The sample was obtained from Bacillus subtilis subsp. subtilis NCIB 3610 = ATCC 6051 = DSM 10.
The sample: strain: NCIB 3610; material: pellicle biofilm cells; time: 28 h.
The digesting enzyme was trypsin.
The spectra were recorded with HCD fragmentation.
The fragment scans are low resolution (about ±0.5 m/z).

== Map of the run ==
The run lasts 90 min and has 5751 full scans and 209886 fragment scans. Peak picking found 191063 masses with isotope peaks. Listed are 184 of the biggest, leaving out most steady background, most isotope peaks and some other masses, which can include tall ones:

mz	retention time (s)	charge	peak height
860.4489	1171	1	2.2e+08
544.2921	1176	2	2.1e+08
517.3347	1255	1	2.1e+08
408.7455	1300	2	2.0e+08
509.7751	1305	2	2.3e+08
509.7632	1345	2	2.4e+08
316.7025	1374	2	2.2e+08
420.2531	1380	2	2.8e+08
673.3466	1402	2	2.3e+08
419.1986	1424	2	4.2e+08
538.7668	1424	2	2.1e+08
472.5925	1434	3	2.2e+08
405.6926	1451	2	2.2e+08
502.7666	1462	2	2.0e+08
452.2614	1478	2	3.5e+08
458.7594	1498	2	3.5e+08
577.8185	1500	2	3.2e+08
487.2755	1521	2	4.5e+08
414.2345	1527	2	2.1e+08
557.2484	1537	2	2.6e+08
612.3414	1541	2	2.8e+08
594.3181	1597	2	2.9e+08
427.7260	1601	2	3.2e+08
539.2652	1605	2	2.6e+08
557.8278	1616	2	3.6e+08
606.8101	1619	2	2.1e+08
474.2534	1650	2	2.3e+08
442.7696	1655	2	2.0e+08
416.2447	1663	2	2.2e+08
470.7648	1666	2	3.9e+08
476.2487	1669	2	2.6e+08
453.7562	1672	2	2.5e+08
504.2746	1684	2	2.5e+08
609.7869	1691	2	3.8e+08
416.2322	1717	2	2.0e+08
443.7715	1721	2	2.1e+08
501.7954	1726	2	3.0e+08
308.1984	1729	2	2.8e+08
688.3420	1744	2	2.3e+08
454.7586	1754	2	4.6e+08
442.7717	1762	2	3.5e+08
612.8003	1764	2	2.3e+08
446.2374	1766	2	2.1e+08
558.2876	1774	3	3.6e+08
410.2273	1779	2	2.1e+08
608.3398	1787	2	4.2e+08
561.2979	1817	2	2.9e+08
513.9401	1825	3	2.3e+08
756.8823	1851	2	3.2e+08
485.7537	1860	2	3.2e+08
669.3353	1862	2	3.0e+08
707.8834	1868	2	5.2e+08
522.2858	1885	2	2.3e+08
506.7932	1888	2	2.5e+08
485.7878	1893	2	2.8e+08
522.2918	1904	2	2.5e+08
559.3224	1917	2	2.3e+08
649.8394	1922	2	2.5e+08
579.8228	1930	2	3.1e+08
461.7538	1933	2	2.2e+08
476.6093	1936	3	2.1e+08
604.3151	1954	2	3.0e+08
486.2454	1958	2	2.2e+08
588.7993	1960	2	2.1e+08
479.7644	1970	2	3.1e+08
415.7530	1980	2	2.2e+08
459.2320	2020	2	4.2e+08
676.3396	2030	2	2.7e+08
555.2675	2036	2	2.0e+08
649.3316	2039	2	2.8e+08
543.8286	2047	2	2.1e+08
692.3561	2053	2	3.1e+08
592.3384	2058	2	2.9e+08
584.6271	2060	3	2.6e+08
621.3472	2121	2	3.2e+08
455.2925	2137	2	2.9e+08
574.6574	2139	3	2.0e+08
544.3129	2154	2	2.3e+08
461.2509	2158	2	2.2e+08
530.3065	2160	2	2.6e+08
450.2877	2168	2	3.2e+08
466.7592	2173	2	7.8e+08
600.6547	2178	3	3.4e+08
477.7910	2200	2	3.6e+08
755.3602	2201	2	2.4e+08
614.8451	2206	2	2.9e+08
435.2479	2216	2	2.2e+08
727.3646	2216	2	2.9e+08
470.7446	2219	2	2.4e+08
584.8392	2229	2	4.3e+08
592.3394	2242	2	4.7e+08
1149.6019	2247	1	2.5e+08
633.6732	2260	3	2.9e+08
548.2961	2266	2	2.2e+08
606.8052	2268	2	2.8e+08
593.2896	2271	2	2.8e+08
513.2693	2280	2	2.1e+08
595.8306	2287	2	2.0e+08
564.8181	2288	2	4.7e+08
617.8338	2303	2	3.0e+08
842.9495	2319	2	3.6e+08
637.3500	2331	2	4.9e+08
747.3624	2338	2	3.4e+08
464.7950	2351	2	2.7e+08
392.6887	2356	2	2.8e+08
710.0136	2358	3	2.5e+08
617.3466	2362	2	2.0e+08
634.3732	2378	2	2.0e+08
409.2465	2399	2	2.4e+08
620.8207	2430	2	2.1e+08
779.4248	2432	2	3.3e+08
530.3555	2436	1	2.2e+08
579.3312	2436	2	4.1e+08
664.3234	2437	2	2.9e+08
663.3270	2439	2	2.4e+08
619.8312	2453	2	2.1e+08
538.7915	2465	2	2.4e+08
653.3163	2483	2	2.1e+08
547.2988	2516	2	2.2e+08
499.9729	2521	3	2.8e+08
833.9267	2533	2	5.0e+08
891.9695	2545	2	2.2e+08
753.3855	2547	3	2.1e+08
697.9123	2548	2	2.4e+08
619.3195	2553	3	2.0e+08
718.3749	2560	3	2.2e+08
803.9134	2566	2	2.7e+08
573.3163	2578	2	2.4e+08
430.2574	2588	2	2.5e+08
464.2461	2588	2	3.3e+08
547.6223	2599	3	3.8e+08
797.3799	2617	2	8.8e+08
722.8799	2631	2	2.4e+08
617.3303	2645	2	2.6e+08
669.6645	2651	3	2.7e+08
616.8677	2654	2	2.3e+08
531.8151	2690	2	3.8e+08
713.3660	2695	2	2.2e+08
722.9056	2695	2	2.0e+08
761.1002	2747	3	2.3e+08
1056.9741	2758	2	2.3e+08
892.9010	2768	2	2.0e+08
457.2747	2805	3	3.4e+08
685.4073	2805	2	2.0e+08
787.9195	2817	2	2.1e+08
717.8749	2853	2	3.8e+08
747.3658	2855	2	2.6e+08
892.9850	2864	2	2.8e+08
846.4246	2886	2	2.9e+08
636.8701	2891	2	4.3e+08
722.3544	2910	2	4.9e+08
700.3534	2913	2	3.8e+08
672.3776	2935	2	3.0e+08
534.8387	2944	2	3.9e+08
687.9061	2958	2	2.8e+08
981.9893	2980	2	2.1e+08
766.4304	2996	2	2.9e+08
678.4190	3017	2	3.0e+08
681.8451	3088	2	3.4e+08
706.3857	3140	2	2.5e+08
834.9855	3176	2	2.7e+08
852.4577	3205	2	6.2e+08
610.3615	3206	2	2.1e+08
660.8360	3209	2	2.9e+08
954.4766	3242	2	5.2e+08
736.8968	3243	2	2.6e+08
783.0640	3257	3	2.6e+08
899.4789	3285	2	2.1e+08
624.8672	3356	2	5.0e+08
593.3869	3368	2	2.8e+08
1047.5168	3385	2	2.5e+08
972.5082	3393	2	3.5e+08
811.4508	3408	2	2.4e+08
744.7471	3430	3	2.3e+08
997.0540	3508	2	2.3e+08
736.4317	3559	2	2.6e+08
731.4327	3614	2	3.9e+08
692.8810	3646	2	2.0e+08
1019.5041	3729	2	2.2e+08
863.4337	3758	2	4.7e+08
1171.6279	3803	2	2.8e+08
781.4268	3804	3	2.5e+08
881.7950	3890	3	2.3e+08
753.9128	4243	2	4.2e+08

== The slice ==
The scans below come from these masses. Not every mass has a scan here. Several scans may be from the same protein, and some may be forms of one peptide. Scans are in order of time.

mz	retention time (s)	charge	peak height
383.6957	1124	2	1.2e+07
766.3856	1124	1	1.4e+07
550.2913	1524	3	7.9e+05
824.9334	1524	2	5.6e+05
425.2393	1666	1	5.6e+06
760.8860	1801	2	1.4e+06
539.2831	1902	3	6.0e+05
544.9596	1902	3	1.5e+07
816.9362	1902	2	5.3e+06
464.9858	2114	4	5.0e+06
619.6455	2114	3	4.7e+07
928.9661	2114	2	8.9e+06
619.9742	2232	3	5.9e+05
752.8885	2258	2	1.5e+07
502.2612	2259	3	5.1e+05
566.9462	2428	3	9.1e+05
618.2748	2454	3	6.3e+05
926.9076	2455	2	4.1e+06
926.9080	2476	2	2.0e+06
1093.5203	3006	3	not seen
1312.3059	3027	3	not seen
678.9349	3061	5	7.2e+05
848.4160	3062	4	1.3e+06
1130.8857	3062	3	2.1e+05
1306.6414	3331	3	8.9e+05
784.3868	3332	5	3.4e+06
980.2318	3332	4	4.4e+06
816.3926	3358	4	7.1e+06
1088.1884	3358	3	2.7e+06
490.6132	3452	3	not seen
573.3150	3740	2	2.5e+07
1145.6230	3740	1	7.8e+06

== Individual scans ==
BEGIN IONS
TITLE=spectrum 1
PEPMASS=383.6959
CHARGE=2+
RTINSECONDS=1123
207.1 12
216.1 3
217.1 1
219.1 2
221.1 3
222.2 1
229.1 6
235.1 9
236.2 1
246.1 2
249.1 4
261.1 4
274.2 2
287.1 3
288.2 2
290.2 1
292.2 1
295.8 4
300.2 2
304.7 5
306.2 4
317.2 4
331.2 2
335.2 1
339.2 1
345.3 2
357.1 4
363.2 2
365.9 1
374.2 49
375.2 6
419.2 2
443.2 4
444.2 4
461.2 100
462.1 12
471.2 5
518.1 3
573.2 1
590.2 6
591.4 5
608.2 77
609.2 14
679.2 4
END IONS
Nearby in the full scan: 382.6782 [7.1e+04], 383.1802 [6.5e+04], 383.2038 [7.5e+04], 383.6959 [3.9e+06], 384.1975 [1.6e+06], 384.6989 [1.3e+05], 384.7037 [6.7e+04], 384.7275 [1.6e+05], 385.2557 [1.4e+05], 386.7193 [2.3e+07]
Peptide call: SAFSGAAR
Conf.: 0.99
From: Pulcherriminic acid synthase (cypX, O34926)
Fragment matches: 461.2 y5, 608.2 y6, 374.2 y4, 609.2 y6 iso1, 462.1 y5 iso1, 229.1 y2-NH3, 590.2 y6-H2O, 304.7 y6²⁺, 443.2 y5-H2O, 317.2 y3, 679.2 y7, 306.2 b3, 357.1 y4-NH3, 246.1 y2

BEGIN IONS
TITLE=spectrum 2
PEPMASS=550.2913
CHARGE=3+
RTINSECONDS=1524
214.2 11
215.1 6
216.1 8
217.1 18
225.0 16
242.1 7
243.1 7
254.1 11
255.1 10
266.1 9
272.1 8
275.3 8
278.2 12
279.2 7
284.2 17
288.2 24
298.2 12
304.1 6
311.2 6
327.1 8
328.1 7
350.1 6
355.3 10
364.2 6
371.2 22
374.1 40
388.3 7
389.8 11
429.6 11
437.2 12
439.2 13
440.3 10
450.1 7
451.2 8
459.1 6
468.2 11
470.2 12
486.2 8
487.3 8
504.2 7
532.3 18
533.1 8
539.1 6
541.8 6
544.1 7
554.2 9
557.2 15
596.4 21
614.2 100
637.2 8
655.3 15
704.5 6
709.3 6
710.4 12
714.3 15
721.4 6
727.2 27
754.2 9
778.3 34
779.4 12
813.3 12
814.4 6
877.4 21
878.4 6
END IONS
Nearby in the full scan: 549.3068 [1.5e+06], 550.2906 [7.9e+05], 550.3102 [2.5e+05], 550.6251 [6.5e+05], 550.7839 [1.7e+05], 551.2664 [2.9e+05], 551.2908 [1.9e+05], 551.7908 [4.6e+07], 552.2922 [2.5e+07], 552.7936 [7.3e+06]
Peptide call: QLSQDTVVGGM[+15.9949]EIKK
Conf.: 0.99
From: Pulcherriminic acid synthase (cypX, O34926)
Fragment matches: 778.3 y7, 877.4 y8, 225.0 b2-NH3, 655.3 b6-H2O, 439.2 y8²⁺ or b4-H2O, 779.4 y7 iso1, 470.2 y13³⁺, 214.2 a2, 389.8 y7²⁺, 554.2 b5-H2O, 275.3 y2, 388.3 y3, 242.1 b2, 721.4 y6, 311.2 b3-H2O, 878.4 y8 iso1

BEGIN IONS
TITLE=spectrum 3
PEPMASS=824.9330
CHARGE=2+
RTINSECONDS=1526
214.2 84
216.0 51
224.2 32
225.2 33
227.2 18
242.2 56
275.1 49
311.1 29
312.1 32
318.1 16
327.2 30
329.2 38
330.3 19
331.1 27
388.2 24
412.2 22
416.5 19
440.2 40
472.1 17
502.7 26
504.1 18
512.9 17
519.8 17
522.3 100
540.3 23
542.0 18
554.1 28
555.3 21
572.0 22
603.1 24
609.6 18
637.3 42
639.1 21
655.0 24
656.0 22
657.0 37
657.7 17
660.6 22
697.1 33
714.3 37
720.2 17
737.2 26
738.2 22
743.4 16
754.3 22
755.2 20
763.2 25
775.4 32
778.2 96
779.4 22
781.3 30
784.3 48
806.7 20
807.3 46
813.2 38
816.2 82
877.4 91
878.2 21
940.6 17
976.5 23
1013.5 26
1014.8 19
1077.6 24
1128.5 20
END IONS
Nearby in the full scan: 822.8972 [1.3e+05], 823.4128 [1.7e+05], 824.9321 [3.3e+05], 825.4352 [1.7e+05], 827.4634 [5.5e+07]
Same neutral mass as scan 2, in a different charge state and at about the same time. Recurring here: that scan's b2, y2, y3, y7 and y8.
Peptide call: QLSQDTVVGGM[+15.9949]EIKK
Conf.: 0.99
From: Pulcherriminic acid synthase (cypX, O34926)
Fragment matches: 778.2 y7, 877.4 y8, 214.2 a2, 816.2 precursor-H2O²⁺, 242.2 b2, 275.1 y2, 440.2 b4-NH3, 329.2 b3, 312.1 b3-NH3, 311.1 b3-H2O, 554.1 b5-H2O, 388.2 y3, 1077.6 y10, 976.5 y9, 754.3 b7-H2O, 779.4 y7 iso1

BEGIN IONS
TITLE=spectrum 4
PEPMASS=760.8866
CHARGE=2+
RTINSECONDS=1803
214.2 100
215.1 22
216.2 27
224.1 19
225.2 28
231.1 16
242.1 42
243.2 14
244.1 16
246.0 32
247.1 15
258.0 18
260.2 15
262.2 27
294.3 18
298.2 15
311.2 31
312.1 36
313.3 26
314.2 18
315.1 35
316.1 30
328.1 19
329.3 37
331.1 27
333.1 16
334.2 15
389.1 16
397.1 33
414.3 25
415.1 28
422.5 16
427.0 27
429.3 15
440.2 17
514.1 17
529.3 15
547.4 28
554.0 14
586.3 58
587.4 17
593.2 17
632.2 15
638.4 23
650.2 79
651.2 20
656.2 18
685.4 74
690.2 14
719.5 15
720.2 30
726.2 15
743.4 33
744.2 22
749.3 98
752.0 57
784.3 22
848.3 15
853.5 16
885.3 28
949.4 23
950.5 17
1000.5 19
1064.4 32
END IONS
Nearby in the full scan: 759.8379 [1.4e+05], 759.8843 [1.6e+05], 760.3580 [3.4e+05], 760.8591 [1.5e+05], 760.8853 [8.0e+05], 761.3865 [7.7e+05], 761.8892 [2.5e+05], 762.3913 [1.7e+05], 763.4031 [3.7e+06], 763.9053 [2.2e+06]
Against scan 3, this peptide measures about 128.09 Da lighter. Shared peaks include that scan's b2 and b3. Shifted by that mass: scan 3's y3 to 260.2 (y2 here), y7 to 650.2 (y6 here), y8 to 749.3 (y7 here), y9 to 848.3 (y8 here), y10 to 949.4 (y9 here).
Peptide call: QLSQDTVVGGM[+15.9949]EIK
Conf.: 0.99
From: Pulcherriminic acid synthase (cypX, O34926)
Fragment matches: 214.2 a2, 749.3 y7, 650.2 y6, 752.0 precursor-H2O²⁺, 242.1 b2, 329.3 b3, 312.1 b3-NH3, 1064.4 y10, 949.4 y9, 651.2 y6 iso1, 224.1 b2-H2O, 656.2 b6-NH3, 950.5 y9 iso1, 593.2 y5, 440.2 b4-NH3, 389.1 y3, 848.3 y8, 260.2 y2, 429.3 a4

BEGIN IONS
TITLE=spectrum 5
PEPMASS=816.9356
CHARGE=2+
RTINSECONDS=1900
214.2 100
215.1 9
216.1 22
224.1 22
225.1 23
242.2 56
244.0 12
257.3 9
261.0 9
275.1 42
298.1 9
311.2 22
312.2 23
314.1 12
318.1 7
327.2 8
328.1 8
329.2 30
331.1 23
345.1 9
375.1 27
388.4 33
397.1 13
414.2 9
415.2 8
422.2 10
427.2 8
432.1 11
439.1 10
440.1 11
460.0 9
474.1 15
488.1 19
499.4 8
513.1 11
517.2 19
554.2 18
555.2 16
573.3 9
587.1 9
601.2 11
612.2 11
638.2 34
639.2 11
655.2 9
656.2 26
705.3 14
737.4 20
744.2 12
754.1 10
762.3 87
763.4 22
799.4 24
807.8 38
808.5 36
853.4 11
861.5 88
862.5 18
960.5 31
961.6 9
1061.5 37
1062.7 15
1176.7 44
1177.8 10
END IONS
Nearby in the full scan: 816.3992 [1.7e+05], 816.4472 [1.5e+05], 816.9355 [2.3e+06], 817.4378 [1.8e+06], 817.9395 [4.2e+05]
Against scan 3, the neutral mass is about 15.99 Da lighter. Shared peaks include that scan's b2, b3, y2 and y3. Shifted by that mass: that scan's y7 to 762.3, y8 to 861.5, y9 to 960.5, y10 to 1061.5.
Peptide call: QLSQDTVVGGMEIKK
Conf.: 0.99
From: Pulcherriminic acid synthase (cypX, O34926)
Fragment matches: 214.2 a2, 861.5 y8, 762.3 y7, 242.2 b2, 1176.7 y11, 275.1 y2, 807.8 precursor-H2O²⁺, 1061.5 y10, 388.4 y3, 960.5 y9, 329.2 b3, 656.2 b6-NH3, 225.1 b2-NH3, 312.2 b3-NH3, 224.1 b2-H2O, 311.2 b3-H2O, 763.4 y7 iso1, 517.2 y4, 862.5 y8 iso1, 554.2 b5-H2O, 1062.7 y10 iso1, 705.3 y6, 853.4 b8-H2O, 440.1 b4-NH3, 1177.8 y11 iso1, 439.1 b4-H2O, 655.2 b6-H2O, 257.3 y2-H2O, 961.6 y9 iso1, 499.4 y4-H2O

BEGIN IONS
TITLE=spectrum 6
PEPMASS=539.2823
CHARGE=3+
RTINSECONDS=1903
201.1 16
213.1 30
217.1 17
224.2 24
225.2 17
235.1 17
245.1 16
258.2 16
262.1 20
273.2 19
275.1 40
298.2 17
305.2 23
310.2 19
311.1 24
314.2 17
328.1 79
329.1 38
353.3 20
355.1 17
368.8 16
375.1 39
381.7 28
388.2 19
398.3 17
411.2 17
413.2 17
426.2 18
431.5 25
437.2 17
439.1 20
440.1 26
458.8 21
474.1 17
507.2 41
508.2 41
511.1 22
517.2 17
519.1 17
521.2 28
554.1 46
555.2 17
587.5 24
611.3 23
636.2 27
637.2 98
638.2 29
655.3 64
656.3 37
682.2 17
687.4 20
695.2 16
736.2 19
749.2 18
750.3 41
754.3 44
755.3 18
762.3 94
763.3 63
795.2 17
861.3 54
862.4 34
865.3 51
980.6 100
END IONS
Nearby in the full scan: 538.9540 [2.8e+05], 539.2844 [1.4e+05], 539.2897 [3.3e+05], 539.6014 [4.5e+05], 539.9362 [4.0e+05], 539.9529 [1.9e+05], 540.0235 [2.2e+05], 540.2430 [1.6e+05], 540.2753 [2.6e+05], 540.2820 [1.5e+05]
Compared with scan 5, the neutral mass is about 17.03 Da lighter. Recurring here: that scan's y2, y3, y4, y7 and y8.
Peptide call: [-17.0265]-QLSQDTVVGGMEIKK
Conf.: 0.99
From: Pulcherriminic acid synthase (cypX, O34926)
Fragment matches: 762.3 y7, 861.3 y8, 275.1 y2, 862.4 y8 iso1, 381.7 y7²⁺, 440.1 b4, 431.5 y8²⁺, 353.3 y6²⁺, 388.2 y3, 517.2 y4

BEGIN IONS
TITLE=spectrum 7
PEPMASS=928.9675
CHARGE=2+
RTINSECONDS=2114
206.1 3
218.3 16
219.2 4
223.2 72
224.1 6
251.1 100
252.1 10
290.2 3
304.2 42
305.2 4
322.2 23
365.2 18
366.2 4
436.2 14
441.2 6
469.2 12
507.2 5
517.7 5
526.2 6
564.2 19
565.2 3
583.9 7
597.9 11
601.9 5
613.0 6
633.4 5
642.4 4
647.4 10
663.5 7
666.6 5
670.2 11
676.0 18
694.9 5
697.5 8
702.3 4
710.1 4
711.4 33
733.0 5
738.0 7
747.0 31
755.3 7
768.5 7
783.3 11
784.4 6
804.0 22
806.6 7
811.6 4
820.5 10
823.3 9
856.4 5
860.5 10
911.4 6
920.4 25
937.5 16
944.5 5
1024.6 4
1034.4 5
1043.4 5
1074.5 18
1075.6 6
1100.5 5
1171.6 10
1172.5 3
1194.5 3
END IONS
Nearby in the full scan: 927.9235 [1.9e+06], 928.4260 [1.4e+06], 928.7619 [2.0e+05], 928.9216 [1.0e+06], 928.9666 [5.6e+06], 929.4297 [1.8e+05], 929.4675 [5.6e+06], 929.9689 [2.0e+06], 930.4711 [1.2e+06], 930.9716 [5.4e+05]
Peptide call: HLAFGSGIHNC[+57.0215]VGAAFAK
Conf.: 0.99
From: Pulcherriminic acid synthase (cypX, O34926)
Fragment matches: 251.1 b2, 223.2 a2, 304.2 b3-H2O, 711.4 b14²⁺, 747.0 b15²⁺, 322.2 b3, 804.0 y16²⁺, 564.2 y6, 676.0 b13²⁺, 365.2 y3, 1074.5 y10, 937.5 y9, 218.3 y2, 436.2 y4, 469.2 b4, 783.3 b8, 597.9 b11²⁺, 670.2 b7, 860.5 y17²⁺, 820.5 b16²⁺, 647.4 b12²⁺, 823.3 y8, 663.5 y7, 768.5 y15²⁺, 755.3 a8, 526.2 b5, 1075.6 y10 iso1, 441.2 a4, 784.4 b8 iso1, 507.2 y5, 1034.4 b10, 694.9 y14²⁺, 642.4 a7, 366.2 y3 iso1, 1194.5 b11, 565.2 y6 iso1

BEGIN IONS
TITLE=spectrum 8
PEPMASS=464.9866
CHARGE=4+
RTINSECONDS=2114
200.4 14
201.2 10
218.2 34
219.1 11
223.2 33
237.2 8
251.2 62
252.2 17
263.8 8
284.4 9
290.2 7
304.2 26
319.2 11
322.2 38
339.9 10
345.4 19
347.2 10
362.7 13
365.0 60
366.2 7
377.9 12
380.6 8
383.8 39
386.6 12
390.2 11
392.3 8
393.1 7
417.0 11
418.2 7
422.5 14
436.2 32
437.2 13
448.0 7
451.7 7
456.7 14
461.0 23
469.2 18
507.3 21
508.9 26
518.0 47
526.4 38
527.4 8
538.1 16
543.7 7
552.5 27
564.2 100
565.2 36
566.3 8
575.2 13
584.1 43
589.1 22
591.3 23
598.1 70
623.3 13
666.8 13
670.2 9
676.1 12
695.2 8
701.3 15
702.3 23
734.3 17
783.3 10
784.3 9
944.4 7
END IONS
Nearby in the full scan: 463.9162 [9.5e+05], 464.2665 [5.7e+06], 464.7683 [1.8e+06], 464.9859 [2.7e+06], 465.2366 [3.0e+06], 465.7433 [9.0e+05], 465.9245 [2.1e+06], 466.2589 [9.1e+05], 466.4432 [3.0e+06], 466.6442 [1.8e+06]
The same neutral mass as scan 7, at another charge and at about the same time. The peaks in common include that scan's b11²⁺, b13²⁺, y2, y3, y4, y5, y6 and y14²⁺.
Peptide call: HLAFGSGIHNC[+57.0215]VGAAFAK
Conf.: 0.99
From: Pulcherriminic acid synthase (cypX, O34926)
Fragment matches: 564.2 y6, 598.1 b11²⁺, 251.2 b2, 365.0 y3, 518.0 b10²⁺, 322.2 b3, 526.4 b5, 565.2 y6 iso1, 218.2 y2, 223.2 a2, 436.2 y4, 304.2 b3-H2O, 508.9 b10-H2O²⁺, 507.3 y5, 469.2 b4 or y9²⁺, 538.1 y10²⁺, 623.3 y12²⁺, 437.2 y4 iso1, 666.8 y13²⁺ or b13-H2O²⁺, 676.1 b13²⁺, 783.3 b8, 347.2 y3-H2O, 670.2 b7, 695.2 y14²⁺, 263.8 b5²⁺, 527.4 b5 iso1, 392.3 b8²⁺, 451.7 b9-H2O²⁺, 418.2 y4-H2O

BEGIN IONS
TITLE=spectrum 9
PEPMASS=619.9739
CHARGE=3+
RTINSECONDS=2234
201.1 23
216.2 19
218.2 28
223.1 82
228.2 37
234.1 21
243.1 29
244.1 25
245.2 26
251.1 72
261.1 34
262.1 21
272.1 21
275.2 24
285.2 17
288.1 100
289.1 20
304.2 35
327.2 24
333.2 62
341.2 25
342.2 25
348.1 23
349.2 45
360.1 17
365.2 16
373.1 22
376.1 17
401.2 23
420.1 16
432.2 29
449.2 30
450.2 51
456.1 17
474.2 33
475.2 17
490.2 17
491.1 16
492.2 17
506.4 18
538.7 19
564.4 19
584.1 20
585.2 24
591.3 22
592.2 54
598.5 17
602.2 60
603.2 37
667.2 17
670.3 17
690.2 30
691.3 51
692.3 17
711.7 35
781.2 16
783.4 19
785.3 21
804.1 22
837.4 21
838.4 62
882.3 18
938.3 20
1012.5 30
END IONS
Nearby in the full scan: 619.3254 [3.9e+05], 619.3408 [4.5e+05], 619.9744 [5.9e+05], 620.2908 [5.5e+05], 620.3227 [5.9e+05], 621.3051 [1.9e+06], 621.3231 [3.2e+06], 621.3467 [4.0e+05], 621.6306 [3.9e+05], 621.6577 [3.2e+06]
Against scan 7, this peptide measures about 0.98 Da heavier. The peaks in common include scan 7's b2, b7, b8, b14²⁺, y2, y3 and y6.
Peptide call: HLAFGSGIHN[+0.9840]C[+57.0215]VGAAFAK
Conf.: 0.98
From: Pulcherriminic acid synthase (cypX, O34926)
Fragment matches: 223.1 a2, 251.1 b2, 304.2 b3-H2O, 711.7 b14²⁺, 218.2 y2, 201.1 y2-NH3, 938.3 y9, 538.7 y10²⁺, 783.4 b8, 564.4 y6, 598.5 b11²⁺, 670.3 b7, 667.2 y13²⁺ or b13-H2O²⁺, 365.2 y3

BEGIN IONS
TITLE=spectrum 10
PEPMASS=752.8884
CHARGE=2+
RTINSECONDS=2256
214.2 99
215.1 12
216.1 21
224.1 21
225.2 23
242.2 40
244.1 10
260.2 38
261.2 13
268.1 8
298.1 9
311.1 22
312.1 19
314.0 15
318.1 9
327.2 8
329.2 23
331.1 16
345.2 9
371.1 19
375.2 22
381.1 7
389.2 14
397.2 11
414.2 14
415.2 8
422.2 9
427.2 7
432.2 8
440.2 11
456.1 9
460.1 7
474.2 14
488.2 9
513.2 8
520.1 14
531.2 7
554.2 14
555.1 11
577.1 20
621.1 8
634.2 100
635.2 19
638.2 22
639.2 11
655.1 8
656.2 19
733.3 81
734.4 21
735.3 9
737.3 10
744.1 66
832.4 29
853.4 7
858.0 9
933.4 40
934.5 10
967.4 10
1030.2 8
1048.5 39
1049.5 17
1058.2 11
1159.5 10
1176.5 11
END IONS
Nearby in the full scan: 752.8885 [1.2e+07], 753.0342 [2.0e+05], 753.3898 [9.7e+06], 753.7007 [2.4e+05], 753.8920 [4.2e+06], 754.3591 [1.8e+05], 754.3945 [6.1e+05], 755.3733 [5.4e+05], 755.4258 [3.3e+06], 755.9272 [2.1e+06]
Relative to scan 4, this peptide measures about 16.00 Da lighter. The peaks in common include scan 4's b3, y2 and y3. Moved by the same mass: that scan's y5 to 577.1, y6 to 634.2, y7 to 733.3, y8 to 832.4, y9 to 933.4.
Peptide call: QLSQDTVVGGMEIK
Conf.: 0.99
From: Pulcherriminic acid synthase (cypX, O34926)
Fragment matches: 634.2 y6, 214.2 a2, 733.3 y7, 744.1 precursor-H2O²⁺, 242.2 b2 or y2-H2O, 933.4 y9, 1048.5 y10, 260.2 y2, 832.4 y8, 225.2 b2-NH3, 329.2 b3, 311.1 b3-H2O, 734.4 y7 iso1, 224.1 b2-H2O, 577.1 y5, 371.1 y3-H2O, 656.2 b6-NH3, 635.2 y6 iso1, 1049.5 y10 iso1, 520.1 y4, 389.2 y3, 554.2 b5-H2O, 1176.5 y11, 440.2 b4-NH3, 934.5 y9 iso1, 1159.5 y11-NH3, 967.4 b10-H2O, 655.1 b6-H2O, 853.4 b8-H2O

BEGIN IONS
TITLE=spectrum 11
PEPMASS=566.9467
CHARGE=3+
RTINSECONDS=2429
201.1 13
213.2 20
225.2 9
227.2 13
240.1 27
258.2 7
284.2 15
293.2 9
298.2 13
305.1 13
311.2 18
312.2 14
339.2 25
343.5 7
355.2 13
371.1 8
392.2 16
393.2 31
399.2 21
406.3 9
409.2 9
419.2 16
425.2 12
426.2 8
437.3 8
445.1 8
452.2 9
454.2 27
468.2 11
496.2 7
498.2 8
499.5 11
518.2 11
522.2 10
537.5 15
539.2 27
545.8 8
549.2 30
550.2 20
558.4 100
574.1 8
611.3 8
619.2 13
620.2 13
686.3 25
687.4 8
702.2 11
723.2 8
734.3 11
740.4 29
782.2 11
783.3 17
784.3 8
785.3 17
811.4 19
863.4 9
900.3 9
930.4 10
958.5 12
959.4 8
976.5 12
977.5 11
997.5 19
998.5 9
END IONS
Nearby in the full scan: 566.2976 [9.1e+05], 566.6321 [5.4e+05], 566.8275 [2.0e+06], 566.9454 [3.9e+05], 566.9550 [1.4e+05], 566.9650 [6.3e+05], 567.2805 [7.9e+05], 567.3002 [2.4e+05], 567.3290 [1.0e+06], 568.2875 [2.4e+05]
Peptide call: PEAFEQPDVFNIHR
Conf.: 0.99
From: Pulcherriminic acid synthase (cypX, O34926)
Fragment matches: 393.2 y6²⁺, 539.2 y4, 686.3 y5, 213.2 y3²⁺, 997.5 y8, 785.3 y6, 298.2 b3, 227.2 b2, 425.2 y3, 702.2 b6, 499.5 y8²⁺, 468.2 y11³⁺, 900.3 y7, 998.5 y8 iso1, 687.4 y5 iso1, 445.1 b4, 574.1 b5, 498.2 b9-H2O²⁺

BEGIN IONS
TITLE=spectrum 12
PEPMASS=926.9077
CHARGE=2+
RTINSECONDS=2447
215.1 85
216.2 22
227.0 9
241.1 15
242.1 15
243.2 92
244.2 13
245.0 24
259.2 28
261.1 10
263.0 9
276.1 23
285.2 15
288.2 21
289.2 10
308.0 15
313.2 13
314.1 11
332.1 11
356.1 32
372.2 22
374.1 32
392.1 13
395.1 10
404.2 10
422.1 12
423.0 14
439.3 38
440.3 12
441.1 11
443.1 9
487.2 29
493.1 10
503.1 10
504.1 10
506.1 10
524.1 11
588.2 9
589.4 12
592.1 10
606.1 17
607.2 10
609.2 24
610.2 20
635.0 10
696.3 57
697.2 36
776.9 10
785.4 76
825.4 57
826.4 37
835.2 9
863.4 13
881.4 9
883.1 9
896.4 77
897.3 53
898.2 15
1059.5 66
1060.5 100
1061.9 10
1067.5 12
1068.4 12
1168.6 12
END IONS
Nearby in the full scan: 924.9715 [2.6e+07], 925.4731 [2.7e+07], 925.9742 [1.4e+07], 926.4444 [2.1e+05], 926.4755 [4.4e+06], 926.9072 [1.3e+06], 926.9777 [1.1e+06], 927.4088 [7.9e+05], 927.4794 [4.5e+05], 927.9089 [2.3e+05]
Peptide call: LEEDFC[+57.0215]YAESGLYTR
Conf.: 0.99
From: Pulcherriminic acid synthase (cypX, O34926)
Fragment matches: 243.2 b2, 215.1 a2, 896.4 y8, 1059.5 y9, 696.3 y6, 825.4 y7, 897.3 y8 iso1, 439.3 y3, 826.4 y7 iso1, 487.2 b4, 609.2 y5, 276.1 y2, 372.2 b3, 422.1 y3-NH3, 440.3 y3 iso1

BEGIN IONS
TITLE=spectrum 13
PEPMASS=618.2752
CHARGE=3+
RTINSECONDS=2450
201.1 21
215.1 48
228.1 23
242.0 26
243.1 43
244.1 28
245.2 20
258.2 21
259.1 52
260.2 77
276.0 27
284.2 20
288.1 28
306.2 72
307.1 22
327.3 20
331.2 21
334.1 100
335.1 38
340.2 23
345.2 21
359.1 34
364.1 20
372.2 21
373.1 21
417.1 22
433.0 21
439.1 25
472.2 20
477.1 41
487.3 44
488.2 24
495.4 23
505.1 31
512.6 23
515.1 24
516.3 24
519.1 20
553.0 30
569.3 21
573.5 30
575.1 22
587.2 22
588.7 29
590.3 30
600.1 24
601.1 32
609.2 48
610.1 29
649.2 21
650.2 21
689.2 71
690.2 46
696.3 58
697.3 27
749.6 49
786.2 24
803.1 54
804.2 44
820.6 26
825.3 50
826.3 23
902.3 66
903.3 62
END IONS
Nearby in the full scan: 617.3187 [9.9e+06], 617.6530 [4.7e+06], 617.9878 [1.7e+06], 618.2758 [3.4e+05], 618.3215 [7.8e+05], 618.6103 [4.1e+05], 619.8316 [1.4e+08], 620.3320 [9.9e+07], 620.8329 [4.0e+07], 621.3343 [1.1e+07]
The same neutral mass as scan 12, at another charge and at about the same time. Recurring here: that scan's b2, b3, b4, y2, y3, y5, y6 and y7.
Peptide call: LEEDFC[+57.0215]YAESGLYTR
Conf.: 0.99
From: Pulcherriminic acid synthase (cypX, O34926)
Fragment matches: 696.3 y6, 825.3 y7, 215.1 a2, 609.2 y5, 487.3 b4, 243.1 b2, 697.3 y6 iso1, 276.0 y2, 439.1 y3, 515.1 b8²⁺, 826.3 y7 iso1, 372.2 b3, 258.2 y2-H2O

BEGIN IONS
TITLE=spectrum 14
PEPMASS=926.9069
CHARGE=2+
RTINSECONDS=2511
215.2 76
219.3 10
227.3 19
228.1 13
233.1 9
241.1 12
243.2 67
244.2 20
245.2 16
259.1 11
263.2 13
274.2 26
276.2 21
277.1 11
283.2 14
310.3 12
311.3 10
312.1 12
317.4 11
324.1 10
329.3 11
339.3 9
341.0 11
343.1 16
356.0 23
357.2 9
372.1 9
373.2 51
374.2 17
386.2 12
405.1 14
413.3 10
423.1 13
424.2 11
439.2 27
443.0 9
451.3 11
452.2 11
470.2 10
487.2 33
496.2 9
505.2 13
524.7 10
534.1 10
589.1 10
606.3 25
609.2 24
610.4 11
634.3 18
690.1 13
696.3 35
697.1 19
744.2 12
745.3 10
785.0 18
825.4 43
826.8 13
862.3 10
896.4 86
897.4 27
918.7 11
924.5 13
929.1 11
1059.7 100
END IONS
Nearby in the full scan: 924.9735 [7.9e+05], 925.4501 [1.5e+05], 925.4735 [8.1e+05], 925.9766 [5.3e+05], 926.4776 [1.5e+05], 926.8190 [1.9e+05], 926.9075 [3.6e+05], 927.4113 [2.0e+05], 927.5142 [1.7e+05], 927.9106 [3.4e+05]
The same precursor as scan 12. Recurring here: scan 12's b4, y2, y3, y5, y6, y7, y8 and y9.
Peptide call: LEEDFC[+57.0215]YAESGLYTR
Conf.: 0.99
From: Pulcherriminic acid synthase (cypX, O34926)
Fragment matches: 1059.7 y9, 896.4 y8, 215.2 a2, 243.2 b2, 825.4 y7, 696.3 y6, 487.2 b4, 897.4 y8 iso1, 439.2 y3, 606.3 a5, 609.2 y5, 276.2 y2, 697.1 y6 iso1, 634.3 b5, 259.1 y2-NH3, 413.3 y7²⁺, 372.1 b3

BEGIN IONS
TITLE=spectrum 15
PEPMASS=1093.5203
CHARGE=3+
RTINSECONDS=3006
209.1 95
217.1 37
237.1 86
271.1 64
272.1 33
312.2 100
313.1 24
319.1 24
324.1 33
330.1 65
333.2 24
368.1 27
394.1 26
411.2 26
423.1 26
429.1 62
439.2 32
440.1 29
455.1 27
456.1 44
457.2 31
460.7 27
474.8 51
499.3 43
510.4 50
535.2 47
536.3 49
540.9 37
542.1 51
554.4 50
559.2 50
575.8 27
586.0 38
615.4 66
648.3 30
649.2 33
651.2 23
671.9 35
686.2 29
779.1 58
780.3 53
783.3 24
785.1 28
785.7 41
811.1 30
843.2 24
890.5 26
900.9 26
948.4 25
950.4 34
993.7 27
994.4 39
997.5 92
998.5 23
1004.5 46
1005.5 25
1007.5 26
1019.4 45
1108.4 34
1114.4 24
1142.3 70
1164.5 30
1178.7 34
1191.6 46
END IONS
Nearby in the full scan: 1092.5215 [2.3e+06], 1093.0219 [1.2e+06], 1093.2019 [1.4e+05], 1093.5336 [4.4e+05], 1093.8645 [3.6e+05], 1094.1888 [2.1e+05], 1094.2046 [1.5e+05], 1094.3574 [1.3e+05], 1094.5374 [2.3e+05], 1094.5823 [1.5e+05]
Peptide call: DTIVFC[+57.0215]M[+15.9949]IGAANRDPEAFEQPDVFNIHR
Conf.: 0.90
From: Pulcherriminic acid synthase (cypX, O34926)
Fragment matches: 312.2 y2, 997.5 y8, 1142.3 y20²⁺, 330.1 b3, 429.1 b4, 217.1 b2, 686.2 y5, 411.2 b4-H2O, 998.5 y8 iso1

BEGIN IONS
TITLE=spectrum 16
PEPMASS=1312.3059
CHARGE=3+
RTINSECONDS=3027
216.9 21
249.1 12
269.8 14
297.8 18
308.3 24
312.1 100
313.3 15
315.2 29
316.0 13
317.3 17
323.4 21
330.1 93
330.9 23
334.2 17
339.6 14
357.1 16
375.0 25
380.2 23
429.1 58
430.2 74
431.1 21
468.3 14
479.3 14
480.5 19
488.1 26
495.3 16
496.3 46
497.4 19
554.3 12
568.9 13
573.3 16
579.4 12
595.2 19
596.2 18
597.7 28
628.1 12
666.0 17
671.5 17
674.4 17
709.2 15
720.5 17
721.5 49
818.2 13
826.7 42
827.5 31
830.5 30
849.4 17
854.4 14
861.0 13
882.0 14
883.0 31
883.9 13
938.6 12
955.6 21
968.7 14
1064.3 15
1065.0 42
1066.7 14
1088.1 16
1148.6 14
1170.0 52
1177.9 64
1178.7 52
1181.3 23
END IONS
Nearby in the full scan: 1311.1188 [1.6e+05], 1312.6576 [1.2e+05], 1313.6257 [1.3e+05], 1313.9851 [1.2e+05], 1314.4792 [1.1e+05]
Peptide call: DTIVFC[+57.0215]M[+15.9949]IGAANRDPEAFEQPDVFNIHREDLGIK at M+1
Conf.: 0.80
Could also be: DTIVFC[+57.0215]M[+15.9949]IGAANRDPEAFEQPDVFN[+0.9840]IHREDLGIK, 0.05
From: Pulcherriminic acid synthase (cypX, O34926)
Fragment matches, assuming the first: 312.1 b3-H2O, 330.1 b3, 430.2 y4, 1177.9 y20²⁺, 429.1 b4, 1065.0 y18²⁺, 830.5 y7, 216.9 b2, 431.1 y4 iso1, 671.5 y11²⁺, 317.3 y3, 674.4 y6

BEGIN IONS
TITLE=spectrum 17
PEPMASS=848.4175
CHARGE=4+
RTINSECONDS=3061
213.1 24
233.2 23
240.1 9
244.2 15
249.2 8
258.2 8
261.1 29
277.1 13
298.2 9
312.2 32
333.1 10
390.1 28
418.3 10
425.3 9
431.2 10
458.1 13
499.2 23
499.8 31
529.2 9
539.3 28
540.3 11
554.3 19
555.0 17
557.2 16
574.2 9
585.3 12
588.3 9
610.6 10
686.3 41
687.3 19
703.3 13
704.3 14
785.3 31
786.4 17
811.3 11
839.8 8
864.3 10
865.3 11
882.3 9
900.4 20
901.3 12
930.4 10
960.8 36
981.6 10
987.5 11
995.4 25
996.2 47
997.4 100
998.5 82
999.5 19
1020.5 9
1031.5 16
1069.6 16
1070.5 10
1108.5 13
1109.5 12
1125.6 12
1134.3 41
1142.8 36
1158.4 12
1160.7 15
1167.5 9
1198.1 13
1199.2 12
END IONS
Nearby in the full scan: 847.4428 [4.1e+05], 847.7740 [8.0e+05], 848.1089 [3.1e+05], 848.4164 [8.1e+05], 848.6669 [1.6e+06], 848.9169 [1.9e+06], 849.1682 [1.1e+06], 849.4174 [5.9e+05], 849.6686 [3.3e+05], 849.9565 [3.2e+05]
Against scan 11, this peptide measures about 1691.82 Da heavier. Shared peaks include that scan's y3, y3²⁺, y4, y5, y6, y7, y8 and y8²⁺.
Peptide call: KDTIVFC[+57.0215]MIGAANRDPEAFEQPDVFNIHR
Conf.: 0.99
From: Pulcherriminic acid synthase (cypX, O34926)
Fragment matches: 997.4 y8, 686.3 y5, 312.2 y2, 785.3 y6, 539.3 y4, 995.4 b8 or b18²⁺, 213.1 y3²⁺, 499.2 y8²⁺, 900.4 y7, 786.4 y6 iso1, 557.2 b5, 244.2 b2, 704.3 b6, 1108.5 b9, 458.1 b4, 1125.6 y9, 1109.5 b9 iso1, 901.3 y7 iso1, 540.3 y4 iso1, 864.3 b7, 882.3 y7-H2O, 425.3 y3

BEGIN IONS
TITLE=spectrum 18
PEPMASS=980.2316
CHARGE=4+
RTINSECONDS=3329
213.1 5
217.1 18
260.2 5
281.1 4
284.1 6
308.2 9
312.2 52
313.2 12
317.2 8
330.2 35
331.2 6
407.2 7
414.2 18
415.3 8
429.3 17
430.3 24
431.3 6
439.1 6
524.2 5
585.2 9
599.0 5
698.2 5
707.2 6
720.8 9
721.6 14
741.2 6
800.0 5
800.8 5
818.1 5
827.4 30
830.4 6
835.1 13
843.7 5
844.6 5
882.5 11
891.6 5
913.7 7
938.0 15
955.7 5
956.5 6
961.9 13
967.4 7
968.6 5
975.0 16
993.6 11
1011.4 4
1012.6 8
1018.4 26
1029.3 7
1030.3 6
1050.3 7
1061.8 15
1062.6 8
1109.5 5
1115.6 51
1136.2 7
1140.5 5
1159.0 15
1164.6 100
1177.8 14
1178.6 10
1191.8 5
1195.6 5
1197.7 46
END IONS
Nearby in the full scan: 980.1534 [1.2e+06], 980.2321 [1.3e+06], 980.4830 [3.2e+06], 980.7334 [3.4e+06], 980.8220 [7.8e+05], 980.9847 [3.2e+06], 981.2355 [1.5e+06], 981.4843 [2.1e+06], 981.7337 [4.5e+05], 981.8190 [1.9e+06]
Against scan 15, this peptide measures about 639.36 Da heavier. Recurring here: that scan's b2, b3 and b4.
Peptide call: DTIVFC[+57.0215]MIGAANRDPEAFEQPDVFNIHREDLGIK
Conf.: 0.90
From: Pulcherriminic acid synthase (cypX, O34926)
Fragment matches: 312.2 b3-H2O, 330.2 b3, 430.3 y4, 217.1 b2, 429.3 b4, 1061.8 y28³⁺, 1177.8 y20²⁺, 317.2 y3, 1029.3 y17²⁺, 967.4 y8, 830.4 y7, 431.3 y4 iso1, 968.6 y8 iso1, 260.2 y2

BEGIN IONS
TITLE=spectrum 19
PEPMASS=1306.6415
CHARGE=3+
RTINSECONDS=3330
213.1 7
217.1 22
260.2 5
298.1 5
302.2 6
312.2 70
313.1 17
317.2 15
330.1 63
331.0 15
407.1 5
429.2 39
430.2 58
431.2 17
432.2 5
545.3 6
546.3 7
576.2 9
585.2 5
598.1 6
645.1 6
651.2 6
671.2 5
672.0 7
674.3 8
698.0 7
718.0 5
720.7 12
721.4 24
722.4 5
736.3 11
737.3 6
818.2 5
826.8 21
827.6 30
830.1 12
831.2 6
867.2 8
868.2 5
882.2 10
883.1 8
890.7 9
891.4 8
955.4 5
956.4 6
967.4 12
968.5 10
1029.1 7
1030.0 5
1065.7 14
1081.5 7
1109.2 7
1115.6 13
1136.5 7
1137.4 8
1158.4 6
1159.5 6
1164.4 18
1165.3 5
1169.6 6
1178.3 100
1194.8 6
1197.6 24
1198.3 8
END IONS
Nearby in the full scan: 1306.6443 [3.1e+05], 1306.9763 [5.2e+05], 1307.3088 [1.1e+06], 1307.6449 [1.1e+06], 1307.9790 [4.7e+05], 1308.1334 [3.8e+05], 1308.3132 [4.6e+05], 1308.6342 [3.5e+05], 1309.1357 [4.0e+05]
Same neutral mass as scan 18, in a different charge state and at about the same time. Recurring here: that scan's b2, b3, b4, y2, y3, y4, y8 and y17²⁺.
Peptide call: DTIVFC[+57.0215]MIGAANRDPEAFEQPDVFNIHREDLGIK
Conf.: 0.99
From: Pulcherriminic acid synthase (cypX, O34926)
Fragment matches: 312.2 b3-H2O, 330.1 b3, 430.2 y4, 429.2 b4, 721.4 y12²⁺, 217.1 b2, 826.8 y14²⁺, 431.2 y4 iso1, 317.2 y3, 967.4 y8, 736.3 b6, 576.2 b5, 867.2 b7, 891.4 y15²⁺, 674.3 y6, 1029.1 y17²⁺, 545.3 y5, 302.2 a3, 737.3 b6 iso1, 260.2 y2, 868.2 b7 iso1, 671.2 y11²⁺

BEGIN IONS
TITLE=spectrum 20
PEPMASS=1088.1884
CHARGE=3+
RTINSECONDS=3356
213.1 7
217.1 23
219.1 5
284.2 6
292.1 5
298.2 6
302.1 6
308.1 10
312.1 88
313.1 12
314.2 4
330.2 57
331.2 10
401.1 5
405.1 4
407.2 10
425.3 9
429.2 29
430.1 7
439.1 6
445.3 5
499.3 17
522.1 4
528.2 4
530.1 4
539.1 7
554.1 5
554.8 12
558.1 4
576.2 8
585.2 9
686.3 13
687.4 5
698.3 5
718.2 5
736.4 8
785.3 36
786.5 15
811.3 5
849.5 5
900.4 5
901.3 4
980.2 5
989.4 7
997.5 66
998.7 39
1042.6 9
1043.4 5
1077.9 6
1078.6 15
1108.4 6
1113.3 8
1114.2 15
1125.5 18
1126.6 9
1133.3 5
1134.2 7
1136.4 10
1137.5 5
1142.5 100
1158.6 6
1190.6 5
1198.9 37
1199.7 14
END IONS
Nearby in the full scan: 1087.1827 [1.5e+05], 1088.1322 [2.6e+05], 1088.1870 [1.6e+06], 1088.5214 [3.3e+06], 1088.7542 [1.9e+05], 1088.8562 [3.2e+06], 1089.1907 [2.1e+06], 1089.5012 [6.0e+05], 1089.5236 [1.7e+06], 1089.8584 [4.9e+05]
Against scan 15, this peptide measures about 16.00 Da lighter. The peaks in common include scan 15's b2, b3, b4, y2, y5, y8 and y20²⁺.
Peptide call: DTIVFC[+57.0215]MIGAANRDPEAFEQPDVFNIHR
Conf.: 0.99
From: Pulcherriminic acid synthase (cypX, O34926)
Fragment matches: 1142.5 y20²⁺, 312.1 y2, 997.5 y8, 330.2 b3, 1198.9 y21²⁺, 785.3 y6, 429.2 b4, 217.1 b2, 1125.5 y9, 499.3 y8²⁺, 786.5 y6 iso1, 686.3 y5, 407.2 y3-H2O, 1126.6 y9 iso1, 1042.6 y17²⁺, 425.3 y3, 576.2 b5, 736.4 b6, 213.1 y3²⁺, 539.1 y4, 430.1 b4 iso1, 302.1 a3, 1077.9 y18²⁺, 1108.4 b10, 687.4 y5 iso1, 900.4 y7, 718.2 b6-H2O

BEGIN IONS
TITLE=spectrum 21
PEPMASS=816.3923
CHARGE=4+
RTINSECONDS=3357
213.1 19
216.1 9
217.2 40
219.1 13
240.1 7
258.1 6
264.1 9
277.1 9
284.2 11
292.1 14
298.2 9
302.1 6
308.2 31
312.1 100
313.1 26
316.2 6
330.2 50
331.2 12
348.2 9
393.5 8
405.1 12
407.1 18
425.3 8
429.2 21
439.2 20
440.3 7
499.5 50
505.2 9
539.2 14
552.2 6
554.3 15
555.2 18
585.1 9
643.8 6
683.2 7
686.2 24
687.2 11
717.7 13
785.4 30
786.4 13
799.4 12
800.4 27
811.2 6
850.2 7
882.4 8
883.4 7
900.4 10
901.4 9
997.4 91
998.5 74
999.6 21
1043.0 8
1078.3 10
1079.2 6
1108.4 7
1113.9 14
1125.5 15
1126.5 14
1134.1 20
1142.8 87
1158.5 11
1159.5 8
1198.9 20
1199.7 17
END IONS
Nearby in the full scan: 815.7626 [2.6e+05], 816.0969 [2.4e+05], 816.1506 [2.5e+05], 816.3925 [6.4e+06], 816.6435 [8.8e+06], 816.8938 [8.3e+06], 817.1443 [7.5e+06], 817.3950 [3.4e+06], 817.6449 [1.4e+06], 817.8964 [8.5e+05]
The same neutral mass as scan 20, in a different charge state and at about the same time. Shared peaks include scan 20's y6, y7, y8, y8²⁺, y9, y17²⁺, y18²⁺ and y21²⁺.
Peptide call: DTIVFC[+57.0215]MIGAANRDPEAFEQPDVFNIHR
Conf.: 0.99
From: Pulcherriminic acid synthase (cypX, O34926)
Fragment matches: 312.1 y2, 997.4 y8, 998.5 y8 iso1, 499.5 y8²⁺, 330.2 b3, 217.2 b2, 785.4 y6, 686.2 y5, 429.2 b4, 1198.9 y21²⁺, 213.1 y3²⁺, 407.1 y3-H2O, 1125.5 y9, 1113.9 y19²⁺, 539.2 y4, 786.4 y6 iso1, 799.4 y21³⁺, 687.2 y5 iso1, 900.4 y7, 1078.3 y18²⁺, 393.5 y6²⁺, 882.4 y7-H2O, 425.3 y3, 1043.0 y17²⁺, 850.2 y14²⁺, 1108.4 b10, 302.1 a3

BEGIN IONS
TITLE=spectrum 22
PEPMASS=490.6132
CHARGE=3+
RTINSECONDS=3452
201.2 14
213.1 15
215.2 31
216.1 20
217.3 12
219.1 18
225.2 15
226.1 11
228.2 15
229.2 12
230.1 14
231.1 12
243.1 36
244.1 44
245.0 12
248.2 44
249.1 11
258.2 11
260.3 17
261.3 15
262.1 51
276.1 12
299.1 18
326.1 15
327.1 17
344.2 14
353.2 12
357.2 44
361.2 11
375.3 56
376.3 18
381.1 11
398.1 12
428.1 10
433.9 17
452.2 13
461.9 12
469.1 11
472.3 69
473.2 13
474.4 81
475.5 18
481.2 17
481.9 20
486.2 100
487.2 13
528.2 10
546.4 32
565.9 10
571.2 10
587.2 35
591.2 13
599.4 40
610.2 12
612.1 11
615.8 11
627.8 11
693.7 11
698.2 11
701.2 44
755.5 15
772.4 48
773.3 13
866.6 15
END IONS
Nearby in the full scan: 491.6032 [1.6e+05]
Peptide call: NEIEIVANIVLDK
Conf.: 0.99
From: Pulcherriminic acid synthase (cypX, O34926)
Fragment matches: 486.2 b4, 474.4 y4, 375.3 y3, 262.1 y2, 772.4 y7, 701.2 y6, 244.1 b2, 357.2 b3, 599.4 b5, 587.2 y5, 475.5 y4 iso1, 376.3 y3 iso1, 487.2 b4 iso1, 773.3 y7 iso1, 469.1 b4-NH3

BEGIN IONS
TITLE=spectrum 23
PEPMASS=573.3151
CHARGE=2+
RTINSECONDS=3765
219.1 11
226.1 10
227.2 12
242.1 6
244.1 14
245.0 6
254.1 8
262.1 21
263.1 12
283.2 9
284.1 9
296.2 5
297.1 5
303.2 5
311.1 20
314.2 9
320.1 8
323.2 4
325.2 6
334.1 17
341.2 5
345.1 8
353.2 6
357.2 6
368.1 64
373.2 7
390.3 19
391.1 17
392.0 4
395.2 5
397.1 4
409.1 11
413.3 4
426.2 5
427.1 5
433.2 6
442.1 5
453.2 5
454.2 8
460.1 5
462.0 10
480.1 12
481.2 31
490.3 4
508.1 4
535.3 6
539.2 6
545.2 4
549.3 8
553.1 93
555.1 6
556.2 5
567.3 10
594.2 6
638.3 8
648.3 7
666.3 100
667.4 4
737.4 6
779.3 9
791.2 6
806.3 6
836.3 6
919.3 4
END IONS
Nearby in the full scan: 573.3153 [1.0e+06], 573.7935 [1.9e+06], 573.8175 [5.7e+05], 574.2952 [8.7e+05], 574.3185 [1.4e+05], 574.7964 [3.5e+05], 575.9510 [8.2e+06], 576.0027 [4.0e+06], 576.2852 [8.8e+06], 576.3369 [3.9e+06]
Peptide call: GPVSLLVAFDGA
Conf.: 0.99
From: Pulcherriminic acid synthase (cypX, O34926)
Fragment matches: 666.3 b7, 262.1 y3, 244.1 y3-H2O, 480.1 y5, 409.1 y4, 567.3 b6, 226.1 a3, 454.2 b5, 254.1 b3, 638.3 a7, 549.3 b6-H2O, 648.3 b7-H2O, 737.4 b8, 426.2 a5, 341.2 b4, 667.4 b7 iso1, 323.2 b4-H2O

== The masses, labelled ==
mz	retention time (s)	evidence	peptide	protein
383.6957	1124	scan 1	SAFSGAAR	cypX
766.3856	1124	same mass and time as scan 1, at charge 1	SAFSGAAR	cypX
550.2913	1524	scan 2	QLSQDTVVGGM[+15.9949]EIKK	cypX
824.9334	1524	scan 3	QLSQDTVVGGM[+15.9949]EIKK	cypX
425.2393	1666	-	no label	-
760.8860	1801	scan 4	QLSQDTVVGGM[+15.9949]EIK	cypX
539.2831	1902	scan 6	[-17.0265]-QLSQDTVVGGMEIKK	cypX
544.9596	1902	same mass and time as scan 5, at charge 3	QLSQDTVVGGMEIKK	cypX
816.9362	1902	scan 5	QLSQDTVVGGMEIKK	cypX
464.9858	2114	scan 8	HLAFGSGIHNC[+57.0215]VGAAFAK	cypX
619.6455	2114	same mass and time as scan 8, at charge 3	HLAFGSGIHNC[+57.0215]VGAAFAK	cypX
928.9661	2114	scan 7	HLAFGSGIHNC[+57.0215]VGAAFAK	cypX
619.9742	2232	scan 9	HLAFGSGIHN[+0.9840]C[+57.0215]VGAAFAK	cypX
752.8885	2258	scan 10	QLSQDTVVGGMEIK	cypX
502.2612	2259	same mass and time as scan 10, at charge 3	QLSQDTVVGGMEIK	cypX
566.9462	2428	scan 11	PEAFEQPDVFNIHR	cypX
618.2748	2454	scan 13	LEEDFC[+57.0215]YAESGLYTR	cypX
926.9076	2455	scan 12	LEEDFC[+57.0215]YAESGLYTR	cypX
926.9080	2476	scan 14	LEEDFC[+57.0215]YAESGLYTR	cypX
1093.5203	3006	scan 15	DTIVFC[+57.0215]M[+15.9949]IGAANRDPEAFEQPDVFNIHR	cypX
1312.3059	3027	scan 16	DTIVFC[+57.0215]M[+15.9949]IGAANRDPEAFEQPDVFNIHREDLGIK at M+1 (uncertain)	cypX
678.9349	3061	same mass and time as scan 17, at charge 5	KDTIVFC[+57.0215]MIGAANRDPEAFEQPDVFNIHR	cypX
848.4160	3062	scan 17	KDTIVFC[+57.0215]MIGAANRDPEAFEQPDVFNIHR	cypX
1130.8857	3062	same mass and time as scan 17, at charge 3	KDTIVFC[+57.0215]MIGAANRDPEAFEQPDVFNIHR	cypX
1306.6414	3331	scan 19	DTIVFC[+57.0215]MIGAANRDPEAFEQPDVFNIHREDLGIK	cypX
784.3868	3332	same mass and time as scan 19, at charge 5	DTIVFC[+57.0215]MIGAANRDPEAFEQPDVFNIHREDLGIK	cypX
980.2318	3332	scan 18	DTIVFC[+57.0215]MIGAANRDPEAFEQPDVFNIHREDLGIK	cypX
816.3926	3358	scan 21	DTIVFC[+57.0215]MIGAANRDPEAFEQPDVFNIHR	cypX
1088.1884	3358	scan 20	DTIVFC[+57.0215]MIGAANRDPEAFEQPDVFNIHR	cypX
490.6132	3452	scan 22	NEIEIVANIVLDK	cypX
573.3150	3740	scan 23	GPVSLLVAFDGA	cypX
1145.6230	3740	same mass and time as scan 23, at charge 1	GPVSLLVAFDGA	cypX

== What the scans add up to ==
- Scans 1, 2, 3, 4, 5, 6, 7, 8, 9, 10, 11, 12, 13, 14, 15, 16, 17, 18, 19, 20, 21, 22 and 23: 11 peptides of Pulcherriminic acid synthase (cypX, O34926). These scans cover residues 286-373 and 379-405 of its 405 residues.